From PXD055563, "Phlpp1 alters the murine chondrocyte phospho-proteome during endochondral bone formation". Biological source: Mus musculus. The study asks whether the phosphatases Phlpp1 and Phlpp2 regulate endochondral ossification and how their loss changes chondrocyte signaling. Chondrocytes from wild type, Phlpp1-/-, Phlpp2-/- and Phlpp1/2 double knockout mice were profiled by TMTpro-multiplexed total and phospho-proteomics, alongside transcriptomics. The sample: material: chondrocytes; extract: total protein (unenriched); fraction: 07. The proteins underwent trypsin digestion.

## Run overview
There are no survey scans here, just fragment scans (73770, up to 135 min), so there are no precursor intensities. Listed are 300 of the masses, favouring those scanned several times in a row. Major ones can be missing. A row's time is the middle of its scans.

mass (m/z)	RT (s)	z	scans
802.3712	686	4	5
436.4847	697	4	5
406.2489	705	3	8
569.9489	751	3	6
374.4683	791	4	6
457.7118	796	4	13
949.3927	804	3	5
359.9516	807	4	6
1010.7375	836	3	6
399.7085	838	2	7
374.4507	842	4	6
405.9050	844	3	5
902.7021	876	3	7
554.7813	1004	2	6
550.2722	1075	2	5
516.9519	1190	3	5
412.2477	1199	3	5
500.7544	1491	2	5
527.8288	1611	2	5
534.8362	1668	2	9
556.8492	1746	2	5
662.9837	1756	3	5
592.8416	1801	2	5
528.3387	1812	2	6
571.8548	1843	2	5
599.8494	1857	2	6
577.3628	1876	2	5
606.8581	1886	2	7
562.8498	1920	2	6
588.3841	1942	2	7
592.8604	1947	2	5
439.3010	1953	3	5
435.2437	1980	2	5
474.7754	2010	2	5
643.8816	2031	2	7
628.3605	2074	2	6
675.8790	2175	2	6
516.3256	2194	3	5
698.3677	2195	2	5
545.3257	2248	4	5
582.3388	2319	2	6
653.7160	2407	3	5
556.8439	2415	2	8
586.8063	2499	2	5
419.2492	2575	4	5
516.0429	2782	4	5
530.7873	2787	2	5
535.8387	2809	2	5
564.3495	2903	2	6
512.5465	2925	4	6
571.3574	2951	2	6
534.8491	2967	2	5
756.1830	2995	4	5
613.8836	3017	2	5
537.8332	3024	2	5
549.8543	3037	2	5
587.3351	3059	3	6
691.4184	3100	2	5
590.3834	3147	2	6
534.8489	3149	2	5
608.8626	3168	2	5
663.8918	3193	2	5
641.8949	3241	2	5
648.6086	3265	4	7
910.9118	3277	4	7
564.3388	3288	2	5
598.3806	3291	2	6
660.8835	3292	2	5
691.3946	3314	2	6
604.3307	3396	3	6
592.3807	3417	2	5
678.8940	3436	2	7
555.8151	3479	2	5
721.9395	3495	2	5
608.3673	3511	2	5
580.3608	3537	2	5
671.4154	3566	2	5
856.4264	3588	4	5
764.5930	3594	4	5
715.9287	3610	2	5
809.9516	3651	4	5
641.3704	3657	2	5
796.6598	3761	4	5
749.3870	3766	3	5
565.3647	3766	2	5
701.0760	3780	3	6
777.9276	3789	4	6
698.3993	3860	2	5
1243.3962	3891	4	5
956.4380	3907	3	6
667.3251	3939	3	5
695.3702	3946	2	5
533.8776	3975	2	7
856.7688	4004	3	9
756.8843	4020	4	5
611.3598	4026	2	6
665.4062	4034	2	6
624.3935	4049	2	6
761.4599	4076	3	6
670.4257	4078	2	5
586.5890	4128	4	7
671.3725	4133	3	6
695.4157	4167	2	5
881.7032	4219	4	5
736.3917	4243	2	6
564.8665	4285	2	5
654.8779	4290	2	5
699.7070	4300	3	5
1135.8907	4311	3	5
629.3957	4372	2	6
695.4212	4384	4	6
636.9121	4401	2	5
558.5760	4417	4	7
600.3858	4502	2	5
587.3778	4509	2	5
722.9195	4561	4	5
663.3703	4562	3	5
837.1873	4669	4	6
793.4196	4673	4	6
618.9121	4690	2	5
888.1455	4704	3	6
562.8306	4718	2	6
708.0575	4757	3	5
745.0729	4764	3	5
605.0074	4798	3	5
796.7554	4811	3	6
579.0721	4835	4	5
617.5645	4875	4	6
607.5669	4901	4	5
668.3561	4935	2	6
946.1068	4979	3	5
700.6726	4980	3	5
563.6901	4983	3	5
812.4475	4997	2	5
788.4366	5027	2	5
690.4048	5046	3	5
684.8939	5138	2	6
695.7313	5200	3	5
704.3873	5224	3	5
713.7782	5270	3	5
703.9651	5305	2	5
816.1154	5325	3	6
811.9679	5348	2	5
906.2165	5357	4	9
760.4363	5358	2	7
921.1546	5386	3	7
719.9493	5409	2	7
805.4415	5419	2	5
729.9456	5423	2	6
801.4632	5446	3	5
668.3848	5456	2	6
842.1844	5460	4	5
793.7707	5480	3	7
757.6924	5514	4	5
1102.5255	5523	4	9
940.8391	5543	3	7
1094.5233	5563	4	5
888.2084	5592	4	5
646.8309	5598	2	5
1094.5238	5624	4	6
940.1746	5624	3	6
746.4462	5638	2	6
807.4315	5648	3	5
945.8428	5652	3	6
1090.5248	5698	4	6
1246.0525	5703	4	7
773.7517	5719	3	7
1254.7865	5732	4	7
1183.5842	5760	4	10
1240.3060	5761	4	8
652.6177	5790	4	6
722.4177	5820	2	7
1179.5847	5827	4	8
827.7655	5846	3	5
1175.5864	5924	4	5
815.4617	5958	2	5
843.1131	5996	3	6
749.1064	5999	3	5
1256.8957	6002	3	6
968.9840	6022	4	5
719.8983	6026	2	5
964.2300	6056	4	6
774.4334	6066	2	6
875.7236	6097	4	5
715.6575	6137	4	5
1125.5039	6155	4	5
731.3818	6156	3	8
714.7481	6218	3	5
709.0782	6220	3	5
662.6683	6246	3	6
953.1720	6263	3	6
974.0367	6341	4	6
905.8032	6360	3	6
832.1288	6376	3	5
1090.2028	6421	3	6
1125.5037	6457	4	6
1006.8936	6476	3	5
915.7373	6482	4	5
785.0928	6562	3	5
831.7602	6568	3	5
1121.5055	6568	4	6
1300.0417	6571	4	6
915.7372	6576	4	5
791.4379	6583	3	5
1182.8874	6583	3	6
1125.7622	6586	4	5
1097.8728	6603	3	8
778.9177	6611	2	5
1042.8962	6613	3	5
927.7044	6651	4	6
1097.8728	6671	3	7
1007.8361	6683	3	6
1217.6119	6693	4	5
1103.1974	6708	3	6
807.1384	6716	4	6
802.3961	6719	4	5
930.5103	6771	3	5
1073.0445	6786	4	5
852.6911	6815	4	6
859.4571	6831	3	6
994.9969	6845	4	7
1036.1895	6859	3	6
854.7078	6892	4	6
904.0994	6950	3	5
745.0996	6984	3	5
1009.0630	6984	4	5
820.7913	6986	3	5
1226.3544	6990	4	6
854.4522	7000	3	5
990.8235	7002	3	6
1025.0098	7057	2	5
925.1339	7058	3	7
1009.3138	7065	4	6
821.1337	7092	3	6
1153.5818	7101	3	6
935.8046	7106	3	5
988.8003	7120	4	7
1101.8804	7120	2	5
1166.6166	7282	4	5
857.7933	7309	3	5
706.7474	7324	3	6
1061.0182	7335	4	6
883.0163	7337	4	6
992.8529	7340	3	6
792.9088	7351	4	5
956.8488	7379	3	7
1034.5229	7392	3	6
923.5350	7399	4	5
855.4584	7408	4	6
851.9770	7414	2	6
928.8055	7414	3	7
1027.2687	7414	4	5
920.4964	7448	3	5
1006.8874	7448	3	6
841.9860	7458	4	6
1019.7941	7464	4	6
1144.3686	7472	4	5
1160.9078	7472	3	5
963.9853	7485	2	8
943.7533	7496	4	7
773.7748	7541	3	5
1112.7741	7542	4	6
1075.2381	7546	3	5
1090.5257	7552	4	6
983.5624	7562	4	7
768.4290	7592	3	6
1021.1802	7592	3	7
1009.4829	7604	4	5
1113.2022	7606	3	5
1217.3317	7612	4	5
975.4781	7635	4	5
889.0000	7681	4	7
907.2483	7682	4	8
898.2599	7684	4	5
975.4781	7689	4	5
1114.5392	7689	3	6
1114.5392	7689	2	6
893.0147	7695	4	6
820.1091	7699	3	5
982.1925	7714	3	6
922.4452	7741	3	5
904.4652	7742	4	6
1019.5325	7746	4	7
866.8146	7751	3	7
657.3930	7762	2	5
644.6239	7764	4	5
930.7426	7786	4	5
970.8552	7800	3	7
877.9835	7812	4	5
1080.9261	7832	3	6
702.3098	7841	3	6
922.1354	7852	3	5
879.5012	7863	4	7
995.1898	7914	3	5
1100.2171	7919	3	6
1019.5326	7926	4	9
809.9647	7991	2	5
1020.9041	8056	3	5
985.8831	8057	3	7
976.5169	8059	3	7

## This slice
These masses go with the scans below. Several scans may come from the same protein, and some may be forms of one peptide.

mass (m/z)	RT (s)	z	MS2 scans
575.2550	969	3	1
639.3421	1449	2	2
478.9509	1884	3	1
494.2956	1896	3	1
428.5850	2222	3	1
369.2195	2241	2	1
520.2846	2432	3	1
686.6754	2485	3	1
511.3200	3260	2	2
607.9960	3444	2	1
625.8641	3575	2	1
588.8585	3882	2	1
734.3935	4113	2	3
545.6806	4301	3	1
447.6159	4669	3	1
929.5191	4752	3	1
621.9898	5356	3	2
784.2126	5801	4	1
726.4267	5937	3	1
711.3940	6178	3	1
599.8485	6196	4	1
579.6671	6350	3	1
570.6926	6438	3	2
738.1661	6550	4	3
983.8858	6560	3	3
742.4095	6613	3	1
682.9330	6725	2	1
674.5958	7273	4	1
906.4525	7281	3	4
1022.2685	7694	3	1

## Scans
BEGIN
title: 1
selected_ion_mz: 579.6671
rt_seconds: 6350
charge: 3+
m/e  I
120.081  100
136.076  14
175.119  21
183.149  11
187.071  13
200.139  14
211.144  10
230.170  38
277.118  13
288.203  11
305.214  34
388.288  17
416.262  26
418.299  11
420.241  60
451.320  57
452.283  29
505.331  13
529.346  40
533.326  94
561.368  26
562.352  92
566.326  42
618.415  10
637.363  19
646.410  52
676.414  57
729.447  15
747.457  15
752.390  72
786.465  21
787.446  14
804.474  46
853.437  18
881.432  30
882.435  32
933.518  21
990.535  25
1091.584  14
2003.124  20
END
Peptide candidates:
1. [TMTpro]-DLLTGEQFIQLR [0.99]
Annotated peaks: 120.081 immonium F; 175.119 y1; 187.071 int GE; 288.203 y2; 305.214 tag ion; 416.262 y3; 420.241 b1; 505.331 a2; 529.346 y4; 533.326 b2; 618.415 a3; 646.410 b3; 676.414 y5; 729.447 b4-H2O; 747.457 b4; 786.465 b5-H2O; 787.446 y6-NH3; 804.474 b5; 933.518 b6; 990.535 y8; 1091.584 y9

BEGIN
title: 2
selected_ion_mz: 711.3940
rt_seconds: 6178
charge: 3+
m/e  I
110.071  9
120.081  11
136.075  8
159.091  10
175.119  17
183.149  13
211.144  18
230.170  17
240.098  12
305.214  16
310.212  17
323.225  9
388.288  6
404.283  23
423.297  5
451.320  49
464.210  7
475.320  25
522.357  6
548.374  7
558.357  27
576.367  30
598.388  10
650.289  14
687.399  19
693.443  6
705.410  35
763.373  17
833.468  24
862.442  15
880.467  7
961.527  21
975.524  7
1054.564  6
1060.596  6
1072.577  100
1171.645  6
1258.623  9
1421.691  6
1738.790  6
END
Peptide candidates:
1. [TMTpro]-VATEQQVPLVLWSSDR [0.99]
Annotated peaks: 159.091 immonium W; 175.119 y1; 183.149 int PL-CO; 211.144 int PL; 305.214 tag ion; 310.212 int VPL; 404.283 b1; 423.297 int PLVL; 464.210 y4; 475.320 b2; 548.374 a3; 558.357 b3-H2O; 576.367 b3; 650.289 y5; 687.399 b4-H2O; 705.410 b4; 763.373 y6; 833.468 b5; 862.442 y7; 961.527 b6; 975.524 y8; 1054.564 y9-H2O; 1060.596 b7; 1072.577 y9; 1171.645 y10

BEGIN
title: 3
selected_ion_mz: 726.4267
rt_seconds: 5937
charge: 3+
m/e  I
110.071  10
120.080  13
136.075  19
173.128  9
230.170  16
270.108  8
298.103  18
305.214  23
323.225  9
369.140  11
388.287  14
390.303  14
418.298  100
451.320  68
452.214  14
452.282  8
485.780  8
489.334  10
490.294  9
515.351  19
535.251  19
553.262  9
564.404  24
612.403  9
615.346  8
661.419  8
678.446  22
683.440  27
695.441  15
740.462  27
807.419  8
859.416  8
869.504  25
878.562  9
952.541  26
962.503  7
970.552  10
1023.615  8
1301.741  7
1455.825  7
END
Peptide candidates:
1. [TMTpro]-LPPAGETVTESLNLK[TMTpro] [0.99]
Annotated peaks: 305.214 tag ion; 390.303 a1; 418.298 b1; 451.320 y1; 452.214 int PPAGE; 515.351 b2; 553.262 int PPAGET; 564.404 y2; 612.403 b3; 661.419 y3-NH3; 678.446 y3; 683.440 b4; 740.462 b5; 869.504 b6; 878.562 y5; 952.541 b7-H2O; 970.552 b7

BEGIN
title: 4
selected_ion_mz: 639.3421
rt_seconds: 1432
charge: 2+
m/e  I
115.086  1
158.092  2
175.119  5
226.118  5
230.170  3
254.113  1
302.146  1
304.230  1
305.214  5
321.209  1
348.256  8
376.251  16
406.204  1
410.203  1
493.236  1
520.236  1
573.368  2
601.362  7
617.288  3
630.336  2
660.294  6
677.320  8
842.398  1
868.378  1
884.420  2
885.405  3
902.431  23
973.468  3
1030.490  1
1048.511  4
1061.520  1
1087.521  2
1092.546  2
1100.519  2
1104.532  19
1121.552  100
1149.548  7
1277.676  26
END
Peptide candidates:
1. [TMTpro]-APQPSSSGSR [0.99]
Annotated peaks: 158.092 y1-NH3; 175.119 y1; 302.146 y3-NH3; 305.214 tag ion; 348.256 a1; 376.251 b1; 406.204 y4; 410.203 int PQPS; 493.236 y5; 573.368 a3; 601.362 b3; 630.336 parent-H2O^2+; 660.294 y7-NH3; 677.320 y7; 884.420 y9-H2O; 885.405 y9-NH3; 902.431 y9; 1277.676 parent

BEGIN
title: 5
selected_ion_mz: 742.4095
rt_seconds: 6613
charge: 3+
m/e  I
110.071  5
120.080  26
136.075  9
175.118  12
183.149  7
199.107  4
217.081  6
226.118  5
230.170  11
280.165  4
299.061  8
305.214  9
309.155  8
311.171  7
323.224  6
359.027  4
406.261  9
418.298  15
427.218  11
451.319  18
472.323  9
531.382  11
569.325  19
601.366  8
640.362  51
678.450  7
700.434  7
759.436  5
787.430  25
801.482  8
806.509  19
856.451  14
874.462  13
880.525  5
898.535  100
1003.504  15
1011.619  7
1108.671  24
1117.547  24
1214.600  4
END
Peptide candidates:
1. [TMTpro]-TYAFSENPLPTVEIAIR [0.99]
Annotated peaks: 120.080 immonium F; 136.075 immonium Y; 175.118 y1; 199.107 int PT; 217.081 int SE; 305.214 tag ion; 406.261 b1; 427.218 int PTVE; 472.323 y4; 569.325 b2; 601.366 y5; 640.362 b3; 700.434 y6; 759.436 a4; 787.430 b4; 801.482 y7; 856.451 b5-H2O; 874.462 b5; 880.525 y8-H2O; 898.535 y8; 1003.504 b6; 1011.619 y9; 1108.671 y10; 1117.547 b7; 1214.600 b8

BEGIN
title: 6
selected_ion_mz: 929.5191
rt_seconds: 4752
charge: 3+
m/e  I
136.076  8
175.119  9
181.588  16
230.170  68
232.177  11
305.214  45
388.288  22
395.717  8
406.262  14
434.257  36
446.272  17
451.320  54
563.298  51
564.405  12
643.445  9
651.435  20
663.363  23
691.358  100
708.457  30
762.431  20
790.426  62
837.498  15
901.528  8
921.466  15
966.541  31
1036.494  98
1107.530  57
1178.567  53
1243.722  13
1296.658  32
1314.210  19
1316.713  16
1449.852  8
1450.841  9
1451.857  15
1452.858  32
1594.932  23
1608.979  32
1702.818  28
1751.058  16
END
Peptide candidates:
1. [TMTpro]-EEQVMDAAPIK[TMTpro]EEGSLK[TMTpro] [0.99]
Annotated peaks: 305.214 tag ion; 406.262 a1; 434.257 b1; 451.320 y1; 563.298 b2; 564.405 y2; 643.445 int PIK[TMTpro]; 651.435 y3; 663.363 a3; 691.358 b3; 708.457 y4; 762.431 a4; 790.426 b4; 837.498 y5; 901.528 int PIK[TMTpro]EE; 921.466 b5; 966.541 y6; 1036.494 b6; 1107.530 b7; 1178.567 b8; 1608.979 y9; 1751.058 y11

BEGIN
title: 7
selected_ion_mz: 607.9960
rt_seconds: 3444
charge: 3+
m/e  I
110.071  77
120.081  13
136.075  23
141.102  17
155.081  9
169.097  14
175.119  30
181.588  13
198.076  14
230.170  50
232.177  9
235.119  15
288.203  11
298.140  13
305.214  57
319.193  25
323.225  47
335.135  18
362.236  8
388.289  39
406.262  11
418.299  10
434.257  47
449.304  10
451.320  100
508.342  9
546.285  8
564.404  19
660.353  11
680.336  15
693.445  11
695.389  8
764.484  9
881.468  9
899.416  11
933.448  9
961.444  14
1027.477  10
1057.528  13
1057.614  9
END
Peptide candidates:
1. [TMTpro]-EPEN[Deamidated]GEPAEIK[TMTpro] [0.95]
Annotated peaks: 298.140 int EPA; 305.214 tag ion; 406.262 a1; 434.257 b1; 451.320 y1; 564.404 y2; 660.353 b3; 693.445 y3; 764.484 y4; 933.448 a6; 961.444 b6

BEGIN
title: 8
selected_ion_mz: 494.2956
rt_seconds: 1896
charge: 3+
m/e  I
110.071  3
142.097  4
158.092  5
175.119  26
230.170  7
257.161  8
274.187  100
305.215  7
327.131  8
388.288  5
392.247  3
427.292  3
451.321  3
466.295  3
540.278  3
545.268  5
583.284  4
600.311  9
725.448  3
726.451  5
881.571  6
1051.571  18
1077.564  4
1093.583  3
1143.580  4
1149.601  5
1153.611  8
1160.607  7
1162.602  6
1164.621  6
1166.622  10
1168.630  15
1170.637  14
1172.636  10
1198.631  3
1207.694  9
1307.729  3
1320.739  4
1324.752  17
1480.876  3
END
Peptide candidates:
1. [TMTpro]-SGK[TMTpro]PGGDVR [0.99]
Annotated peaks: 158.092 y1-NH3; 175.119 y1; 257.161 y2-NH3; 274.187 y2; 305.215 tag ion; 327.131 int PGGD; 392.247 b1; 583.284 y6-NH3; 600.311 y6; 881.571 b3; 1207.694 b7; 1480.876 parent

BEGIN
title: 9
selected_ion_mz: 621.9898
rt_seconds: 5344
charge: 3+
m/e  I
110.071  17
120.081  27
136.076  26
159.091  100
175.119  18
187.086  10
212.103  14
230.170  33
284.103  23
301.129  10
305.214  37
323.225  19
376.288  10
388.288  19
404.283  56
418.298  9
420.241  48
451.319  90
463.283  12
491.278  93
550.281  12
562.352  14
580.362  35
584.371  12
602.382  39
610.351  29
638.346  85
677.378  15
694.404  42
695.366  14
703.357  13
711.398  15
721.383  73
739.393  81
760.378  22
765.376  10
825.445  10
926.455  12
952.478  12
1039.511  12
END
Peptide candidates:
1. [TMTpro]-DAFTWNMNEK[TMTpro] [0.99]
Annotated peaks: 120.081 immonium F; 159.091 immonium W; 301.129 int WN; 305.214 tag ion; 420.241 b1; 451.319 y1; 463.283 a2; 491.278 b2; 562.352 y2-H2O; 580.362 y2; 610.351 a3; 638.346 b3; 677.378 y3-NH3; 694.404 y3; 711.398 a4; 721.383 b4-H2O; 739.393 b4; 825.445 y4; 1039.511 b6

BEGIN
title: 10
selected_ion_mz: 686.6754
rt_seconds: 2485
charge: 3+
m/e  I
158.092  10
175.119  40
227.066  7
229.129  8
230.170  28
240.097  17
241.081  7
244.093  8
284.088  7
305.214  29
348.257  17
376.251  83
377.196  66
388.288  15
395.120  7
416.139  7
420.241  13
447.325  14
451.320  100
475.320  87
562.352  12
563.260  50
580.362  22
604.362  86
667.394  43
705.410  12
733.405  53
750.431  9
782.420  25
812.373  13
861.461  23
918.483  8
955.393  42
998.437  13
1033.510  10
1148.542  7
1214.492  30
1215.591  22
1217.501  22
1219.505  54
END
Peptide candidates:
1. [TMTpro]-AVEEQGDDQDSEK[TMTpro] [0.99]
Annotated peaks: 244.093 int DQ; 305.214 tag ion; 348.257 a1; 376.251 b1; 416.139 int QGDD; 447.325 a2; 451.320 y1; 475.320 b2; 562.352 y2-H2O; 580.362 y2; 604.362 b3; 667.394 y3; 705.410 a4; 733.405 b4; 782.420 y4; 861.461 b5; 918.483 b6; 1033.510 b7; 1148.542 b8

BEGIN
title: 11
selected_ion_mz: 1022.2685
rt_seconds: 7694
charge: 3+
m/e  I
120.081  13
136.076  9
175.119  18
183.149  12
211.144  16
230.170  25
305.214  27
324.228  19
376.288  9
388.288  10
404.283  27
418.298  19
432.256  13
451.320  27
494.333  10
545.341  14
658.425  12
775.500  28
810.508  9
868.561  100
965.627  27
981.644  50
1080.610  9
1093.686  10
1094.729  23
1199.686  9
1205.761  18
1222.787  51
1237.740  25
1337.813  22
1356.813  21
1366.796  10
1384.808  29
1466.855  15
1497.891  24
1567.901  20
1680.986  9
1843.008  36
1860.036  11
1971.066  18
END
Peptide candidates:
1. [TMTpro]-LK[TMTpro]DQGSFLTEDQILPLLLGISR [0.99]
Annotated peaks: 120.081 immonium F; 175.119 y1; 183.149 int LP-CO; 211.144 int LP; 305.214 tag ion; 324.228 int ILP; 418.298 b1; 432.256 y4; 494.333 int PLLLG; 545.341 y5; 658.425 y6; 868.561 y8; 965.627 b3; 981.644 y9; 1093.686 b4; 1094.729 y10; 1205.761 y11-NH3; 1222.787 y11; 1237.740 b6; 1337.813 y12; 1356.813 a7; 1366.796 b7-H2O; 1384.808 b7; 1466.855 y13; 1497.891 b8; 1567.901 y14; 1680.986 y15; 1843.008 b11; 1971.066 b12

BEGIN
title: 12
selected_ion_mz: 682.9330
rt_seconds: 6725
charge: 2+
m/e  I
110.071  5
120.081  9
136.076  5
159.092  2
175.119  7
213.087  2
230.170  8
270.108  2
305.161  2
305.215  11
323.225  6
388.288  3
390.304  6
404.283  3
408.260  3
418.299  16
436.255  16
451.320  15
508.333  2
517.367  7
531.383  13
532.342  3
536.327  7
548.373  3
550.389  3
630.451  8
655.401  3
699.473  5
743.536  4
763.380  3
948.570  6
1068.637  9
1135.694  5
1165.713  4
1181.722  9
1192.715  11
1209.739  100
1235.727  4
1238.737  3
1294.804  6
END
Peptide candidates:
1. [TMTpro]-IVLLTQAFR [0.99]
Annotated peaks: 120.081 immonium F; 175.119 y1; 305.161 y2-NH3; 305.215 tag ion; 390.304 a1; 418.299 b1; 517.367 b2; 630.451 b3; 743.536 b4

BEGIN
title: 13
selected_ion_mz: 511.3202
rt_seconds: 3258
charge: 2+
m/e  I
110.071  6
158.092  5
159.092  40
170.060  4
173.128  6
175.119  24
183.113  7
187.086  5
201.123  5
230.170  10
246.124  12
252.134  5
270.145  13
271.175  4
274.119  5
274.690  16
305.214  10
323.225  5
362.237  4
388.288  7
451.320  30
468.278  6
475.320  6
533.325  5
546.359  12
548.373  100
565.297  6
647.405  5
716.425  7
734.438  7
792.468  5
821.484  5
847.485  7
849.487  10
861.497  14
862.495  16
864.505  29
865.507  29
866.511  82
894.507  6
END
Peptide candidates:
1. [TMTpro]-GLATSLR [0.90]
Annotated peaks: 158.092 y1-NH3; 175.119 y1; 271.175 y2-NH3; 305.214 tag ion; 362.237 b1; 475.320 b2; 546.359 b3; 647.405 b4; 716.425 b5-H2O; 734.438 b5

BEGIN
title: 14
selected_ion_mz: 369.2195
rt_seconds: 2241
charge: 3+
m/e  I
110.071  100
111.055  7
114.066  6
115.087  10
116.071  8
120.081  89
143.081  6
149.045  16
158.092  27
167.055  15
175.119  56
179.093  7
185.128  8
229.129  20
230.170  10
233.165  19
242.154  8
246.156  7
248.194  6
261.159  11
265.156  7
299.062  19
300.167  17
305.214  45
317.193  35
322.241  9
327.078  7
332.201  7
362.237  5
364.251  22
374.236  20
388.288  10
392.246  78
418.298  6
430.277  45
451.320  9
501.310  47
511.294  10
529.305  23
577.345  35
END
Peptide candidates:
1. [TMTpro]-SHFIAAR [0.99]
Annotated peaks: 110.071 immonium H; 115.087 int AA-CO; 120.081 immonium F; 143.081 int AA; 158.092 y1-NH3; 175.119 y1; 185.128 int IA; 229.129 y2-NH3; 233.165 int FI-CO; 246.156 y2; 261.159 int FI; 265.156 b2^2+; 300.167 y3-NH3; 305.214 tag ion; 317.193 y3; 364.251 a1; 392.246 b1; 430.277 y4; 501.310 a2; 511.294 b2-H2O; 529.305 b2; 577.345 y5

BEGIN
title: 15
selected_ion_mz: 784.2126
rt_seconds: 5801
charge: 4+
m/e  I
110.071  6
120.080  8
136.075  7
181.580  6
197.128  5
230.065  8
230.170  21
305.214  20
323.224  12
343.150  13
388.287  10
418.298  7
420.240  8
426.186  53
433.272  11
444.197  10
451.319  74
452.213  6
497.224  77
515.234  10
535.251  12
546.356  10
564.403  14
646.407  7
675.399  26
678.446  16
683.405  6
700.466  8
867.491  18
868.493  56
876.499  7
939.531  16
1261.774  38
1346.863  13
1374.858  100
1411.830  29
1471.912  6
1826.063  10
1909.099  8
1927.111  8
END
Compared with scan 3, the neutral mass is about 956.56 Da heavier. Recurring here: scan 3's y1, y2 and y3. Shifted by that mass: that scan's b1 to 1374.858 (b7 here), b2 to 1471.912 (b8 here), b6 to 1826.063 (b12 here), b7 to 1927.111 (b13 here).
Peptide candidates:
1. [TMTpro]-QLEPGK[TMTpro]LPPAGETVTESLNLK[TMTpro] [0.99]
Annotated peaks: 305.214 tag ion; 433.272 b1; 451.319 y1; 452.213 int PPAGE; 546.356 b2; 564.403 y2; 675.399 b3; 678.446 y3; 700.466 int PGK[TMTpro]L; 1261.774 b6; 1346.863 a7; 1374.858 b7; 1471.912 b8; 1826.063 b12; 1909.099 b13-H2O; 1927.111 b13

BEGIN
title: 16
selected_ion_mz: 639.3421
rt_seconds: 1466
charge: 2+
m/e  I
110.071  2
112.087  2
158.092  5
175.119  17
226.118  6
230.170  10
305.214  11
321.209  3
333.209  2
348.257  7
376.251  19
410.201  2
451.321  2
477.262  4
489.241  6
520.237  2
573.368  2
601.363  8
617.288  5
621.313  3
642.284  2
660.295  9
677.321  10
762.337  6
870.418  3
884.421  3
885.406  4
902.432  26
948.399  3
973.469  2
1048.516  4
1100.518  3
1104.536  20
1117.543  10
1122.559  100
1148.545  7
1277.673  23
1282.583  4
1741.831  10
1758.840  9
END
The same precursor as scan 4. Recurring here: that scan's b1, b3, y1, y7 and y9.
Peptide candidates:
1. [TMTpro]-APQPSSSGSR [0.90]
Annotated peaks: 112.087 immonium R-NH3; 158.092 y1-NH3; 175.119 y1; 305.214 tag ion; 348.257 a1; 376.251 b1; 410.201 int PQPS; 573.368 a3; 601.363 b3; 660.295 y7-NH3; 677.321 y7; 884.421 y9-H2O; 885.406 y9-NH3; 902.432 y9; 1277.673 parent

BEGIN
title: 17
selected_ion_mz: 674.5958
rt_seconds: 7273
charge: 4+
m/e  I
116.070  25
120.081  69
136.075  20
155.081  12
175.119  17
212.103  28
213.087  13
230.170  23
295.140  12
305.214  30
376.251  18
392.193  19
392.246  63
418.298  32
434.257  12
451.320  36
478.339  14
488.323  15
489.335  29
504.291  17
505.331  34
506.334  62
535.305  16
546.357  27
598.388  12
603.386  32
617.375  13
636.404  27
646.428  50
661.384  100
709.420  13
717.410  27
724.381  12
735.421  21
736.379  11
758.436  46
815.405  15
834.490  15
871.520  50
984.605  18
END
Peptide candidates:
1. [TMTpro]-ETVTVLPGASFFSSDESFAMIR [0.90]
Annotated peaks: 120.081 immonium F; 175.119 y1; 305.214 tag ion; 434.257 b1; 535.305 b2; 717.410 b4-H2O; 724.381 y6; 735.421 b4; 834.490 b5
Probable second peptide in the scan: [TMTpro]-IQDPLLQAVTPNPTLP, 3+, precursor 674.39. Ions: 116.070 y1; 546.357 b2; 661.384 b3; 758.436 b4; 871.520 b5; 984.605 b6

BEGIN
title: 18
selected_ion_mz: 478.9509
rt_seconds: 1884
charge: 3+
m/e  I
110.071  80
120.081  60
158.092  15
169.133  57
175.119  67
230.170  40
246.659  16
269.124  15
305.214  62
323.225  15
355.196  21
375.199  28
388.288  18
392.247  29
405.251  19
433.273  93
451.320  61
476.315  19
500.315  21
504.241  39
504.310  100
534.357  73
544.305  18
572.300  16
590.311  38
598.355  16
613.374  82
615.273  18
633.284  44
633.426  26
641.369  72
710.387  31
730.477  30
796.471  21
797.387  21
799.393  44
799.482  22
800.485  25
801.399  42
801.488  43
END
Peptide candidates:
1. [TMTpro]-QAHPVM[Oxidation]K[TMTpro] [0.98]
Annotated peaks: 110.071 immonium H; 305.214 tag ion; 433.273 b1; 451.320 y1; 476.315 a2; 504.310 b2; 534.357 y2-CH4SO; 598.355 y2; 613.374 a3; 633.426 y3-CH4SO; 641.369 b3; 730.477 y4-CH4SO

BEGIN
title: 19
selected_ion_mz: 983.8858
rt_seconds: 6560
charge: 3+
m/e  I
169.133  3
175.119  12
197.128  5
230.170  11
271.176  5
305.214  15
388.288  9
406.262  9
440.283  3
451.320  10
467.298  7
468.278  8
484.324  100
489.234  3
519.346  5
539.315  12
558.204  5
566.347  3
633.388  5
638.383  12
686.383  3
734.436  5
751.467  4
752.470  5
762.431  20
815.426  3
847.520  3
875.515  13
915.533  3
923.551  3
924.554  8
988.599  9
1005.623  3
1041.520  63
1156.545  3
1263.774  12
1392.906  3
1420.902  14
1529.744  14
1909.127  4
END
Peptide candidates:
1. [TMTpro]-TINEILK[TMTpro]PYIDPEESDPVIR [0.99]
Annotated peaks: 169.133 int PV-CO; 175.119 y1; 197.128 int PV; 271.176 y2-NH3; 305.214 tag ion; 406.262 b1; 467.298 y4-NH3; 484.324 y4; 489.234 int PYID; 519.346 b2; 558.204 int PEESD; 633.388 b3; 686.383 y6; 734.436 a4; 762.431 b4; 815.426 y7; 847.520 a5; 875.515 b5; 988.599 b6; 1041.520 y9; 1156.545 y10; 1392.906 a7; 1420.902 b7; 1529.744 y13; 1909.127 b11

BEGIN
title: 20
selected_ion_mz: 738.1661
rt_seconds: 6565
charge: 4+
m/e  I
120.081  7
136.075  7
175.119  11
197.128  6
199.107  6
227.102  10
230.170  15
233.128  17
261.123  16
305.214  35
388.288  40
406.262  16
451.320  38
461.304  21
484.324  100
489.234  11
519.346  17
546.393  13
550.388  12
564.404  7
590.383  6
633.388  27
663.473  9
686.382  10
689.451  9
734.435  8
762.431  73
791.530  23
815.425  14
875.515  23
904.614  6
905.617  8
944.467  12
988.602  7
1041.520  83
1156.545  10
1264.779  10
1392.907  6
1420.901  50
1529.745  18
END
The same neutral mass as scan 19, in a different charge state and at about the same time. Shared peaks include that scan's b7, y1, y4, y6, y7, y9, y10 and y13.
Peptide candidates:
1. [TMTpro]-TINEILK[TMTpro]PYIDPEESDPVIR [0.99]
Annotated peaks: 136.075 immonium Y; 175.119 y1; 197.128 int PV; 199.107 int PE-CO; 227.102 int PE; 233.128 int PY-CO; 261.123 int PY; 305.214 tag ion; 406.262 b1; 484.324 y4; 489.234 int PYID; 519.346 b2; 546.393 int LK[TMTpro]; 633.388 b3; 686.382 y6; 734.435 a4; 762.431 b4; 815.425 y7; 875.515 b5; 944.467 y8; 988.602 b6; 1041.520 y9; 1156.545 y10; 1392.907 a7; 1420.901 b7; 1529.745 y13

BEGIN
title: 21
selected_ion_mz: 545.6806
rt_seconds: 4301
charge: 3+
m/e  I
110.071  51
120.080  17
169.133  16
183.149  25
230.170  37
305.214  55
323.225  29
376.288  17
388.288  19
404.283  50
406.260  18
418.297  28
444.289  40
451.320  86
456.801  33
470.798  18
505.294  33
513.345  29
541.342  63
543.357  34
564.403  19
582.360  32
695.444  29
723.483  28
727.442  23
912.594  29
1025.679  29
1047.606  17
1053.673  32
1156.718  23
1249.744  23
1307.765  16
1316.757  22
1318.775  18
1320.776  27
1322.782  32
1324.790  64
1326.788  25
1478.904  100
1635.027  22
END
Peptide candidates:
1. [TMTpro]-RVPSPVLMK[TMTpro] [0.90]
Annotated peaks: 305.214 tag ion; 451.320 y1; 470.798 b6^2+; 543.357 b2-NH3; 582.360 y2; 695.444 y3; 727.442 b4-NH3; 1025.679 a7; 1053.673 b7; 1156.718 y8-H2O; 1635.027 parent

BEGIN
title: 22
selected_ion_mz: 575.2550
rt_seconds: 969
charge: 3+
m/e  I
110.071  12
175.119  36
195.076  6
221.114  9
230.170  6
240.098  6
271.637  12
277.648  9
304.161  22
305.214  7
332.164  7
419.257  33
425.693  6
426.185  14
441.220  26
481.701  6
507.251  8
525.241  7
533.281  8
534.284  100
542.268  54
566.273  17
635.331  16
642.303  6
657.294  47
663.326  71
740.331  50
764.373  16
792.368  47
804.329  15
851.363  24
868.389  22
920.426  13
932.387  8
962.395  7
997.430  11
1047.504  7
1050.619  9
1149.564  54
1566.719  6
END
Peptide candidates:
1. [TMTpro]-NDEEQM[Oxidation]DTHER [0.99]
Annotated peaks: 110.071 immonium H; 175.119 y1; 221.114 y3^2+; 271.637 y4^2+; 304.161 y2; 305.214 tag ion; 419.257 b1; 441.220 y3; 525.241 y4-NH3; 534.284 b2; 542.268 y4; 635.331 a3; 657.294 y5; 663.326 b3; 740.331 y6-CH4SO; 764.373 a4; 792.368 b4; 804.329 y6; 868.389 y7-CH4SO; 920.426 b5; 932.387 y7; 997.430 y8-CH4SO

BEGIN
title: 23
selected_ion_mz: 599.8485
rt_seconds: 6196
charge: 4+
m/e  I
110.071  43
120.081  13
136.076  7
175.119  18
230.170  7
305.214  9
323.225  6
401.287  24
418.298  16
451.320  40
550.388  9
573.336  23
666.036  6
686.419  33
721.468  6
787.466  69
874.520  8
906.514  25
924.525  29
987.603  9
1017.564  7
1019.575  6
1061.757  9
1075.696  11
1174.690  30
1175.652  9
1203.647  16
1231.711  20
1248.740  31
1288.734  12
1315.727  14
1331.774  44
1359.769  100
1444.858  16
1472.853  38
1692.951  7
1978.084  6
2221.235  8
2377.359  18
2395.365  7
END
Peptide candidates:
1. [TMTpro]-LFRPVAADGQLHTLGDLLR [0.99]
Annotated peaks: 110.071 immonium H; 120.081 immonium F; 175.119 y1; 305.214 tag ion; 401.287 y3; 418.298 b1; 573.336 y5; 666.036 b16^3+; 686.419 y6; 721.468 b3; 787.466 y7; 906.514 y8-H2O; 924.525 y8; 1174.690 b8; 1231.711 b9; 1331.774 a10; 1359.769 b10; 1444.858 a11; 1472.853 b11; 1692.951 b13-H2O; 1978.084 b16-H2O

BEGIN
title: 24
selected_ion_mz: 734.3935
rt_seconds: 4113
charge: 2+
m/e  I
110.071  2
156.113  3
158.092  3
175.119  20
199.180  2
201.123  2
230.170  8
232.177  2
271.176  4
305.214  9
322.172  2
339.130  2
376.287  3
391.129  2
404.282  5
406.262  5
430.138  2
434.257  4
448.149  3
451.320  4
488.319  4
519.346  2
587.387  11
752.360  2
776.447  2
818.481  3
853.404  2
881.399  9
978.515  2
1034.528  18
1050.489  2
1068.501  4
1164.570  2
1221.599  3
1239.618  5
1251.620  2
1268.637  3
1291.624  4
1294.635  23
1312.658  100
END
Peptide candidates:
1. [TMTpro]-EGC[Carbamidomethyl]TEVSLLR [0.99]
Annotated peaks: 158.092 y1-NH3; 175.119 y1; 271.176 y2-NH3; 305.214 tag ion; 391.129 int C[Carbamidomethyl]TE; 406.262 a1; 434.257 b1; 448.149 int GC[Carbamidomethyl]TE; 488.319 y4; 587.387 y5; 752.360 b4; 853.404 a5; 881.399 b5; 1034.528 y9

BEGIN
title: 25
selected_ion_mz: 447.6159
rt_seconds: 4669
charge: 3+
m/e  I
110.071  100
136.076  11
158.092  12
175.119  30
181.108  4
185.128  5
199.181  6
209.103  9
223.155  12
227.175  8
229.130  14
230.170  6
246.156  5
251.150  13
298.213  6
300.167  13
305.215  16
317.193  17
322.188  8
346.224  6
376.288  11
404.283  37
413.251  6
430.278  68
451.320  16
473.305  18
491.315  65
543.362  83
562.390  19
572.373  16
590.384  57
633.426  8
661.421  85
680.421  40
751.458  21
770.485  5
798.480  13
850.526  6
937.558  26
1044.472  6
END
Peptide candidates:
1. [TMTpro]-VSVAHLLAAR [0.99]
Annotated peaks: 110.071 immonium H; 158.092 y1-NH3; 175.119 y1; 181.108 int AH-CO; 185.128 int LA; 199.181 int LL-CO; 209.103 int AH; 223.155 int HL-CO; 227.175 int LL; 229.130 y2-NH3; 246.156 y2; 251.150 int HL; 298.213 int LLA; 300.167 y3-NH3; 305.215 tag ion; 317.193 y3; 322.188 int AHL; 376.288 a1; 404.283 b1; 413.251 y4-NH3; 430.278 y4; 473.305 b2-H2O; 491.315 b2; 543.362 y5; 562.390 a3; 572.373 b3-H2O; 590.384 b3; 633.426 a4; 661.421 b4; 680.421 y6; 751.458 y7; 770.485 a5; 798.480 b5; 850.526 y8; 937.558 y9

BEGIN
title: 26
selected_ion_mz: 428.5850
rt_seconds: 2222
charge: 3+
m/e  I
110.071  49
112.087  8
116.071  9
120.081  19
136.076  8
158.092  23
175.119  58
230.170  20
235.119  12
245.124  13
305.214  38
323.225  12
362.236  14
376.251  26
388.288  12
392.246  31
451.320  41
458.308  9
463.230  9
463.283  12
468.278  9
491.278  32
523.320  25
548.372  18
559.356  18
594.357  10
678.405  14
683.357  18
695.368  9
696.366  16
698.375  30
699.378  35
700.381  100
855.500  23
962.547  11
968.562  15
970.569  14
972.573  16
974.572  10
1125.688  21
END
Peptide candidates:
1. [TMTpro]-GEPHTVAIR [0.99]
Annotated peaks: 110.071 immonium H; 112.087 immonium R-NH3; 158.092 y1-NH3; 175.119 y1; 305.214 tag ion; 362.236 b1; 458.308 y4; 463.283 a2; 491.278 b2; 559.356 y5; 678.405 y6-H2O

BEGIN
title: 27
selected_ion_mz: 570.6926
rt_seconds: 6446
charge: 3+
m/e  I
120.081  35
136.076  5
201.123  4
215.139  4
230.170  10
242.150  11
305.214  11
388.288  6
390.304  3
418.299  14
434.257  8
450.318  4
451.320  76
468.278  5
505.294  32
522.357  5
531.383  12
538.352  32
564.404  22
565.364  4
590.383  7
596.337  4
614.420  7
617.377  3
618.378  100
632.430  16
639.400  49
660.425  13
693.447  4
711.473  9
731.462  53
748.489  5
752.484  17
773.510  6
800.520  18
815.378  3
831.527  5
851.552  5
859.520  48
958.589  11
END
Peptide candidates:
1. [TMTpro]-EAILQVITSK[TMTpro] [0.99]
Annotated peaks: 215.139 int IT; 242.150 int LQ; 305.214 tag ion; 434.257 b1; 451.320 y1; 505.294 b2; 538.352 y2; 590.383 a3; 618.378 b3; 639.400 y3; 731.462 b4; 752.484 y4; 831.527 a5; 851.552 y5; 859.520 b5; 958.589 b6

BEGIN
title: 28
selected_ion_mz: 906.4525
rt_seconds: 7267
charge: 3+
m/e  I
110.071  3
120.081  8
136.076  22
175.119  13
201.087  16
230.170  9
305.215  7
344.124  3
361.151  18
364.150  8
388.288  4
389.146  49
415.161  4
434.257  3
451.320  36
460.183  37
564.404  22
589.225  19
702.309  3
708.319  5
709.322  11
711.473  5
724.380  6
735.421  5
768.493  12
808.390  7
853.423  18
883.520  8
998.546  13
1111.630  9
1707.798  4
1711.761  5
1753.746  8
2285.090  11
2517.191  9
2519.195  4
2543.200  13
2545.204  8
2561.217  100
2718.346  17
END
Peptide candidates:
1. [TMTpro]-ETVTVLPGASFFSSDESFAMIR plus a sodium ion in place of a proton (+21.982 Da), site not determined [0.40]
2. anything else [0.60]
Annotated peaks: 120.081 immonium F; 175.119 y1; 305.215 tag ion; 434.257 b1; 724.380 y6; 735.421 b4; 853.423 y7; 1753.746 y16-NH3

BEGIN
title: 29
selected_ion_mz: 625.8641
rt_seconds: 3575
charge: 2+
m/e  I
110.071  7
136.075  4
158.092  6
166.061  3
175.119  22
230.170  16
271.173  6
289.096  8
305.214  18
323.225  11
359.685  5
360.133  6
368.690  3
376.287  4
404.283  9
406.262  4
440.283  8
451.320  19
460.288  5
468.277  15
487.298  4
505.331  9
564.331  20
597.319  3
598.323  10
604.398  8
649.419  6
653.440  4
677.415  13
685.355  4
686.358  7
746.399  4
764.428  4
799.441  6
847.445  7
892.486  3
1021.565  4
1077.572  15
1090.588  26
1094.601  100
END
Peptide candidates:
1. [TMTpro]-VTVC[Carbamidomethyl]QALR [0.99]
Annotated peaks: 158.092 y1-NH3; 175.119 y1; 271.173 y2-NH3; 305.214 tag ion; 376.287 a1; 404.283 b1; 487.298 y4; 505.331 b2; 604.398 b3; 746.399 y6; 764.428 b4; 847.445 y7; 892.486 b5

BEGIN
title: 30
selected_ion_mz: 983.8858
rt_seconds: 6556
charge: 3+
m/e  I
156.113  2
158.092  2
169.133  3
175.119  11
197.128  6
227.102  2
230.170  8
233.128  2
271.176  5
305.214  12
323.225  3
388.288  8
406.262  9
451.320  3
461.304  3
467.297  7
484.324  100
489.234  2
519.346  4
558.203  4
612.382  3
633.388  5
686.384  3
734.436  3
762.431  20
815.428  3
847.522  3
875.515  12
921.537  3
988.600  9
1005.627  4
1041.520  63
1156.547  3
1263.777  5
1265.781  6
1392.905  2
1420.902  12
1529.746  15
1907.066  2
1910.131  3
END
Same precursor as scan 19 and at about the same time. Recurring here: that scan's b7, y1, y4, y6, y7, y9, y10 and y13.
Peptide candidates:
1. [TMTpro]-TINEILK[TMTpro]PYIDPEESDPVIR [0.99]
Annotated peaks: 158.092 y1-NH3; 169.133 int PV-CO; 175.119 y1; 197.128 int PV; 227.102 int PE; 271.176 y2-NH3; 305.214 tag ion; 406.262 b1; 467.297 y4-NH3; 484.324 y4; 489.234 int PYID; 519.346 b2; 558.203 int PEESD; 633.388 b3; 686.384 y6; 734.436 a4; 762.431 b4; 815.428 y7; 847.522 a5; 875.515 b5; 988.600 b6; 1041.520 y9; 1156.547 y10; 1392.905 a7; 1420.902 b7; 1529.746 y13

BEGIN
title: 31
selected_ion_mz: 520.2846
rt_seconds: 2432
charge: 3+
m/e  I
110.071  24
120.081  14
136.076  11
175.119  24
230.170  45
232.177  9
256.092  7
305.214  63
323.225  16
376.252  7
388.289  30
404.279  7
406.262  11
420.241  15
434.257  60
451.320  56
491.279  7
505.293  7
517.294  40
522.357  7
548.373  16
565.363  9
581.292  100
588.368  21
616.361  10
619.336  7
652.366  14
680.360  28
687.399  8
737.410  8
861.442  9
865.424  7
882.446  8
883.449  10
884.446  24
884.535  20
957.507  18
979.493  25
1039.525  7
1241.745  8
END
Peptide candidates:
1. [TMTpro]-EM[Oxidation]VAAGDNK[TMTpro] [0.99]
Annotated peaks: 305.214 tag ion; 406.262 a1; 434.257 b1; 451.320 y1; 517.294 b2-CH4SO; 565.363 y2; 581.292 b2; 616.361 b3-CH4SO; 652.366 a3; 680.360 b3; 687.399 b4-CH4SO; 737.410 y4; 861.442 b6-H2O

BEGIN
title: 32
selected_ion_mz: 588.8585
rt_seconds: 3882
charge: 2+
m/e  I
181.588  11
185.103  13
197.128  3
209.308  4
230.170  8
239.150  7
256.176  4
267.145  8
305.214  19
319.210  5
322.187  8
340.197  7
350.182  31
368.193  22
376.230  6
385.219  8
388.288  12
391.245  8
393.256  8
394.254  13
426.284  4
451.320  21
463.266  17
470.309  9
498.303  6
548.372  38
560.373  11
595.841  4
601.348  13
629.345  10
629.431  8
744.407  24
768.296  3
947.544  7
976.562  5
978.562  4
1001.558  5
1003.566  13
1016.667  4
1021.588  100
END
Peptide candidates:
1. [Acetyl]-RLIGM[Oxidation]PK[TMTpro] [0.35]
2. anything else [0.65]
Annotated peaks: 305.214 tag ion; 451.320 y1; 548.372 y2; 601.348 a5; 629.345 b5

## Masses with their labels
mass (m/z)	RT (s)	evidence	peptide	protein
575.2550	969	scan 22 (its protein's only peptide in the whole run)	[TMTpro]-NDEEQM[Oxidation]DTHER	Znf148 (rests on one peptide)
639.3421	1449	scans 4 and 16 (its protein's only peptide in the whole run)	[TMTpro]-APQPSSSGSR	Tmem238 (rests on one peptide)
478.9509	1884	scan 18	[TMTpro]-QAHPVM[Oxidation]K[TMTpro]	Rrp12
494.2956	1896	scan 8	[TMTpro]-SGK[TMTpro]PGGDVR	Oxct1
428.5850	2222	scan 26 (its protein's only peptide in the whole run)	[TMTpro]-GEPHTVAIR	Pald1 (rests on one peptide)
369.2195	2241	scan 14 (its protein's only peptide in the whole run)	[TMTpro]-SHFIAAR	Dpagt1 (rests on one peptide)
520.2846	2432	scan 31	[TMTpro]-EM[Oxidation]VAAGDNK[TMTpro]	Gls
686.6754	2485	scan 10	[TMTpro]-AVEEQGDDQDSEK[TMTpro]	Hnrnpul2
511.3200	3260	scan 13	[TMTpro]-GLATSLR	Spart
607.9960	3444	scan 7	[TMTpro]-EPEN[Deamidated]GEPAEIK[TMTpro]	Spart
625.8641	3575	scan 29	[TMTpro]-VTVC[Carbamidomethyl]QALR	Rrp12
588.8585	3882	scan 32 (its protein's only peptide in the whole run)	[Acetyl]-RLIGM[Oxidation]PK[TMTpro] (only a guess)	Cnot6l, if the peptide is right (rests on one peptide)
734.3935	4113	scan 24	[TMTpro]-EGC[Carbamidomethyl]TEVSLLR	Hnrnpul2
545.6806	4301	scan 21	[TMTpro]-RVPSPVLMK[TMTpro]	Rrp12
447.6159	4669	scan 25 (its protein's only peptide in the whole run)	[TMTpro]-VSVAHLLAAR	Fam98a (rests on one peptide)
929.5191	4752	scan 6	[TMTpro]-EEQVMDAAPIK[TMTpro]EEGSLK[TMTpro]	Znhit6
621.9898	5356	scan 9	[TMTpro]-DAFTWNMNEK[TMTpro]	Smarcb1
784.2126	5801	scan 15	[TMTpro]-QLEPGK[TMTpro]LPPAGETVTESLNLK[TMTpro]	Ccdc86
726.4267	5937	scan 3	[TMTpro]-LPPAGETVTESLNLK[TMTpro]	Ccdc86
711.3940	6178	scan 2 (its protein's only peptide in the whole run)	[TMTpro]-VATEQQVPLVLWSSDR	Atp6ap1 (rests on one peptide)
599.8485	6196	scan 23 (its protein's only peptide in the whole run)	[TMTpro]-LFRPVAADGQLHTLGDLLR	Atg5 (rests on one peptide)
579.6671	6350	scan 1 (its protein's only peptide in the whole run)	[TMTpro]-DLLTGEQFIQLR	Prpf39 (rests on one peptide)
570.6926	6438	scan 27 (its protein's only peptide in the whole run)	[TMTpro]-EAILQVITSK[TMTpro]	Afg2b (rests on one peptide)
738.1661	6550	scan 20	[TMTpro]-TINEILK[TMTpro]PYIDPEESDPVIR	Znhit6
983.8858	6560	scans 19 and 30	[TMTpro]-TINEILK[TMTpro]PYIDPEESDPVIR	Znhit6
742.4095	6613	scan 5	[TMTpro]-TYAFSENPLPTVEIAIR	Smarcb1
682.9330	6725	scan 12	[TMTpro]-IVLLTQAFR	Gls (or a close relative)
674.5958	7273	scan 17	[TMTpro]-ETVTVLPGASFFSSDESFAMIR	Oxct1
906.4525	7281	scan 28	[TMTpro]-ETVTVLPGASFFSSDESFAMIR with a sodium ion in place of a proton (+21.982 Da) (unlocalised) (only a guess)	Oxct1, if the peptide is right
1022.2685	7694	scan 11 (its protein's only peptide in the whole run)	[TMTpro]-LK[TMTpro]DQGSFLTEDQILPLLLGISR	Stk16 (rests on one peptide)

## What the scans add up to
- Scans 3 and 15: 2 peptides of Coiled-coil domain-containing protein 86 (Ccdc86, Q9JJ89). These scans cover residues 257-277 of its 426 residues.
- Scans 5 and 9: 2 peptides of SWI/SNF-related matrix-associated actin-dependent regulator of chromatin subfamily B member 1 (Smarcb1, Q9Z0H3). These scans cover residues 202-211 and 325-341 of its 385 residues.
- Scans 6, 19, 20 and 30: 2 peptides of Box C/D snoRNA protein 1 (Znhit6, Q3UFB2). These scans cover residues 165-181 and 360-379 of its 460 residues.
- Scans 7 and 13: 2 peptides of Spartin (Spart, Q8R1X6). These scans cover residues 4-14 and 98-104 of its 671 residues.
- Scans 8 and 17: 2 peptides of Succinyl-CoA:3-ketoacid coenzyme A transferase 1, mitochondrial (Oxct1, Q9D0K2). These scans cover residues 294-302 and 369-390 of its 520 residues. Scan 28 may belong here too.
- Scans 10 and 24: 2 peptides of Heterogeneous nuclear ribonucleoprotein U-like protein 2 (Hnrnpul2, Q00PI9). These scans cover residues 173-185 and 304-313 of its 745 residues.
- Scans 12 and 31: 2 peptides of Glutaminase kidney isoform, mitochondrial (Gls, D3Z7P3). These scans cover residues 127-135 and 213-221 of its 674 residues. 1 of the peptides could also come from a close relative.
- Scans 18, 21 and 29: 3 peptides of RRP12-like protein (Rrp12, Q6P5B0). These scans cover residues 177-185, 505-511 and 660-667 of its 1295 residues.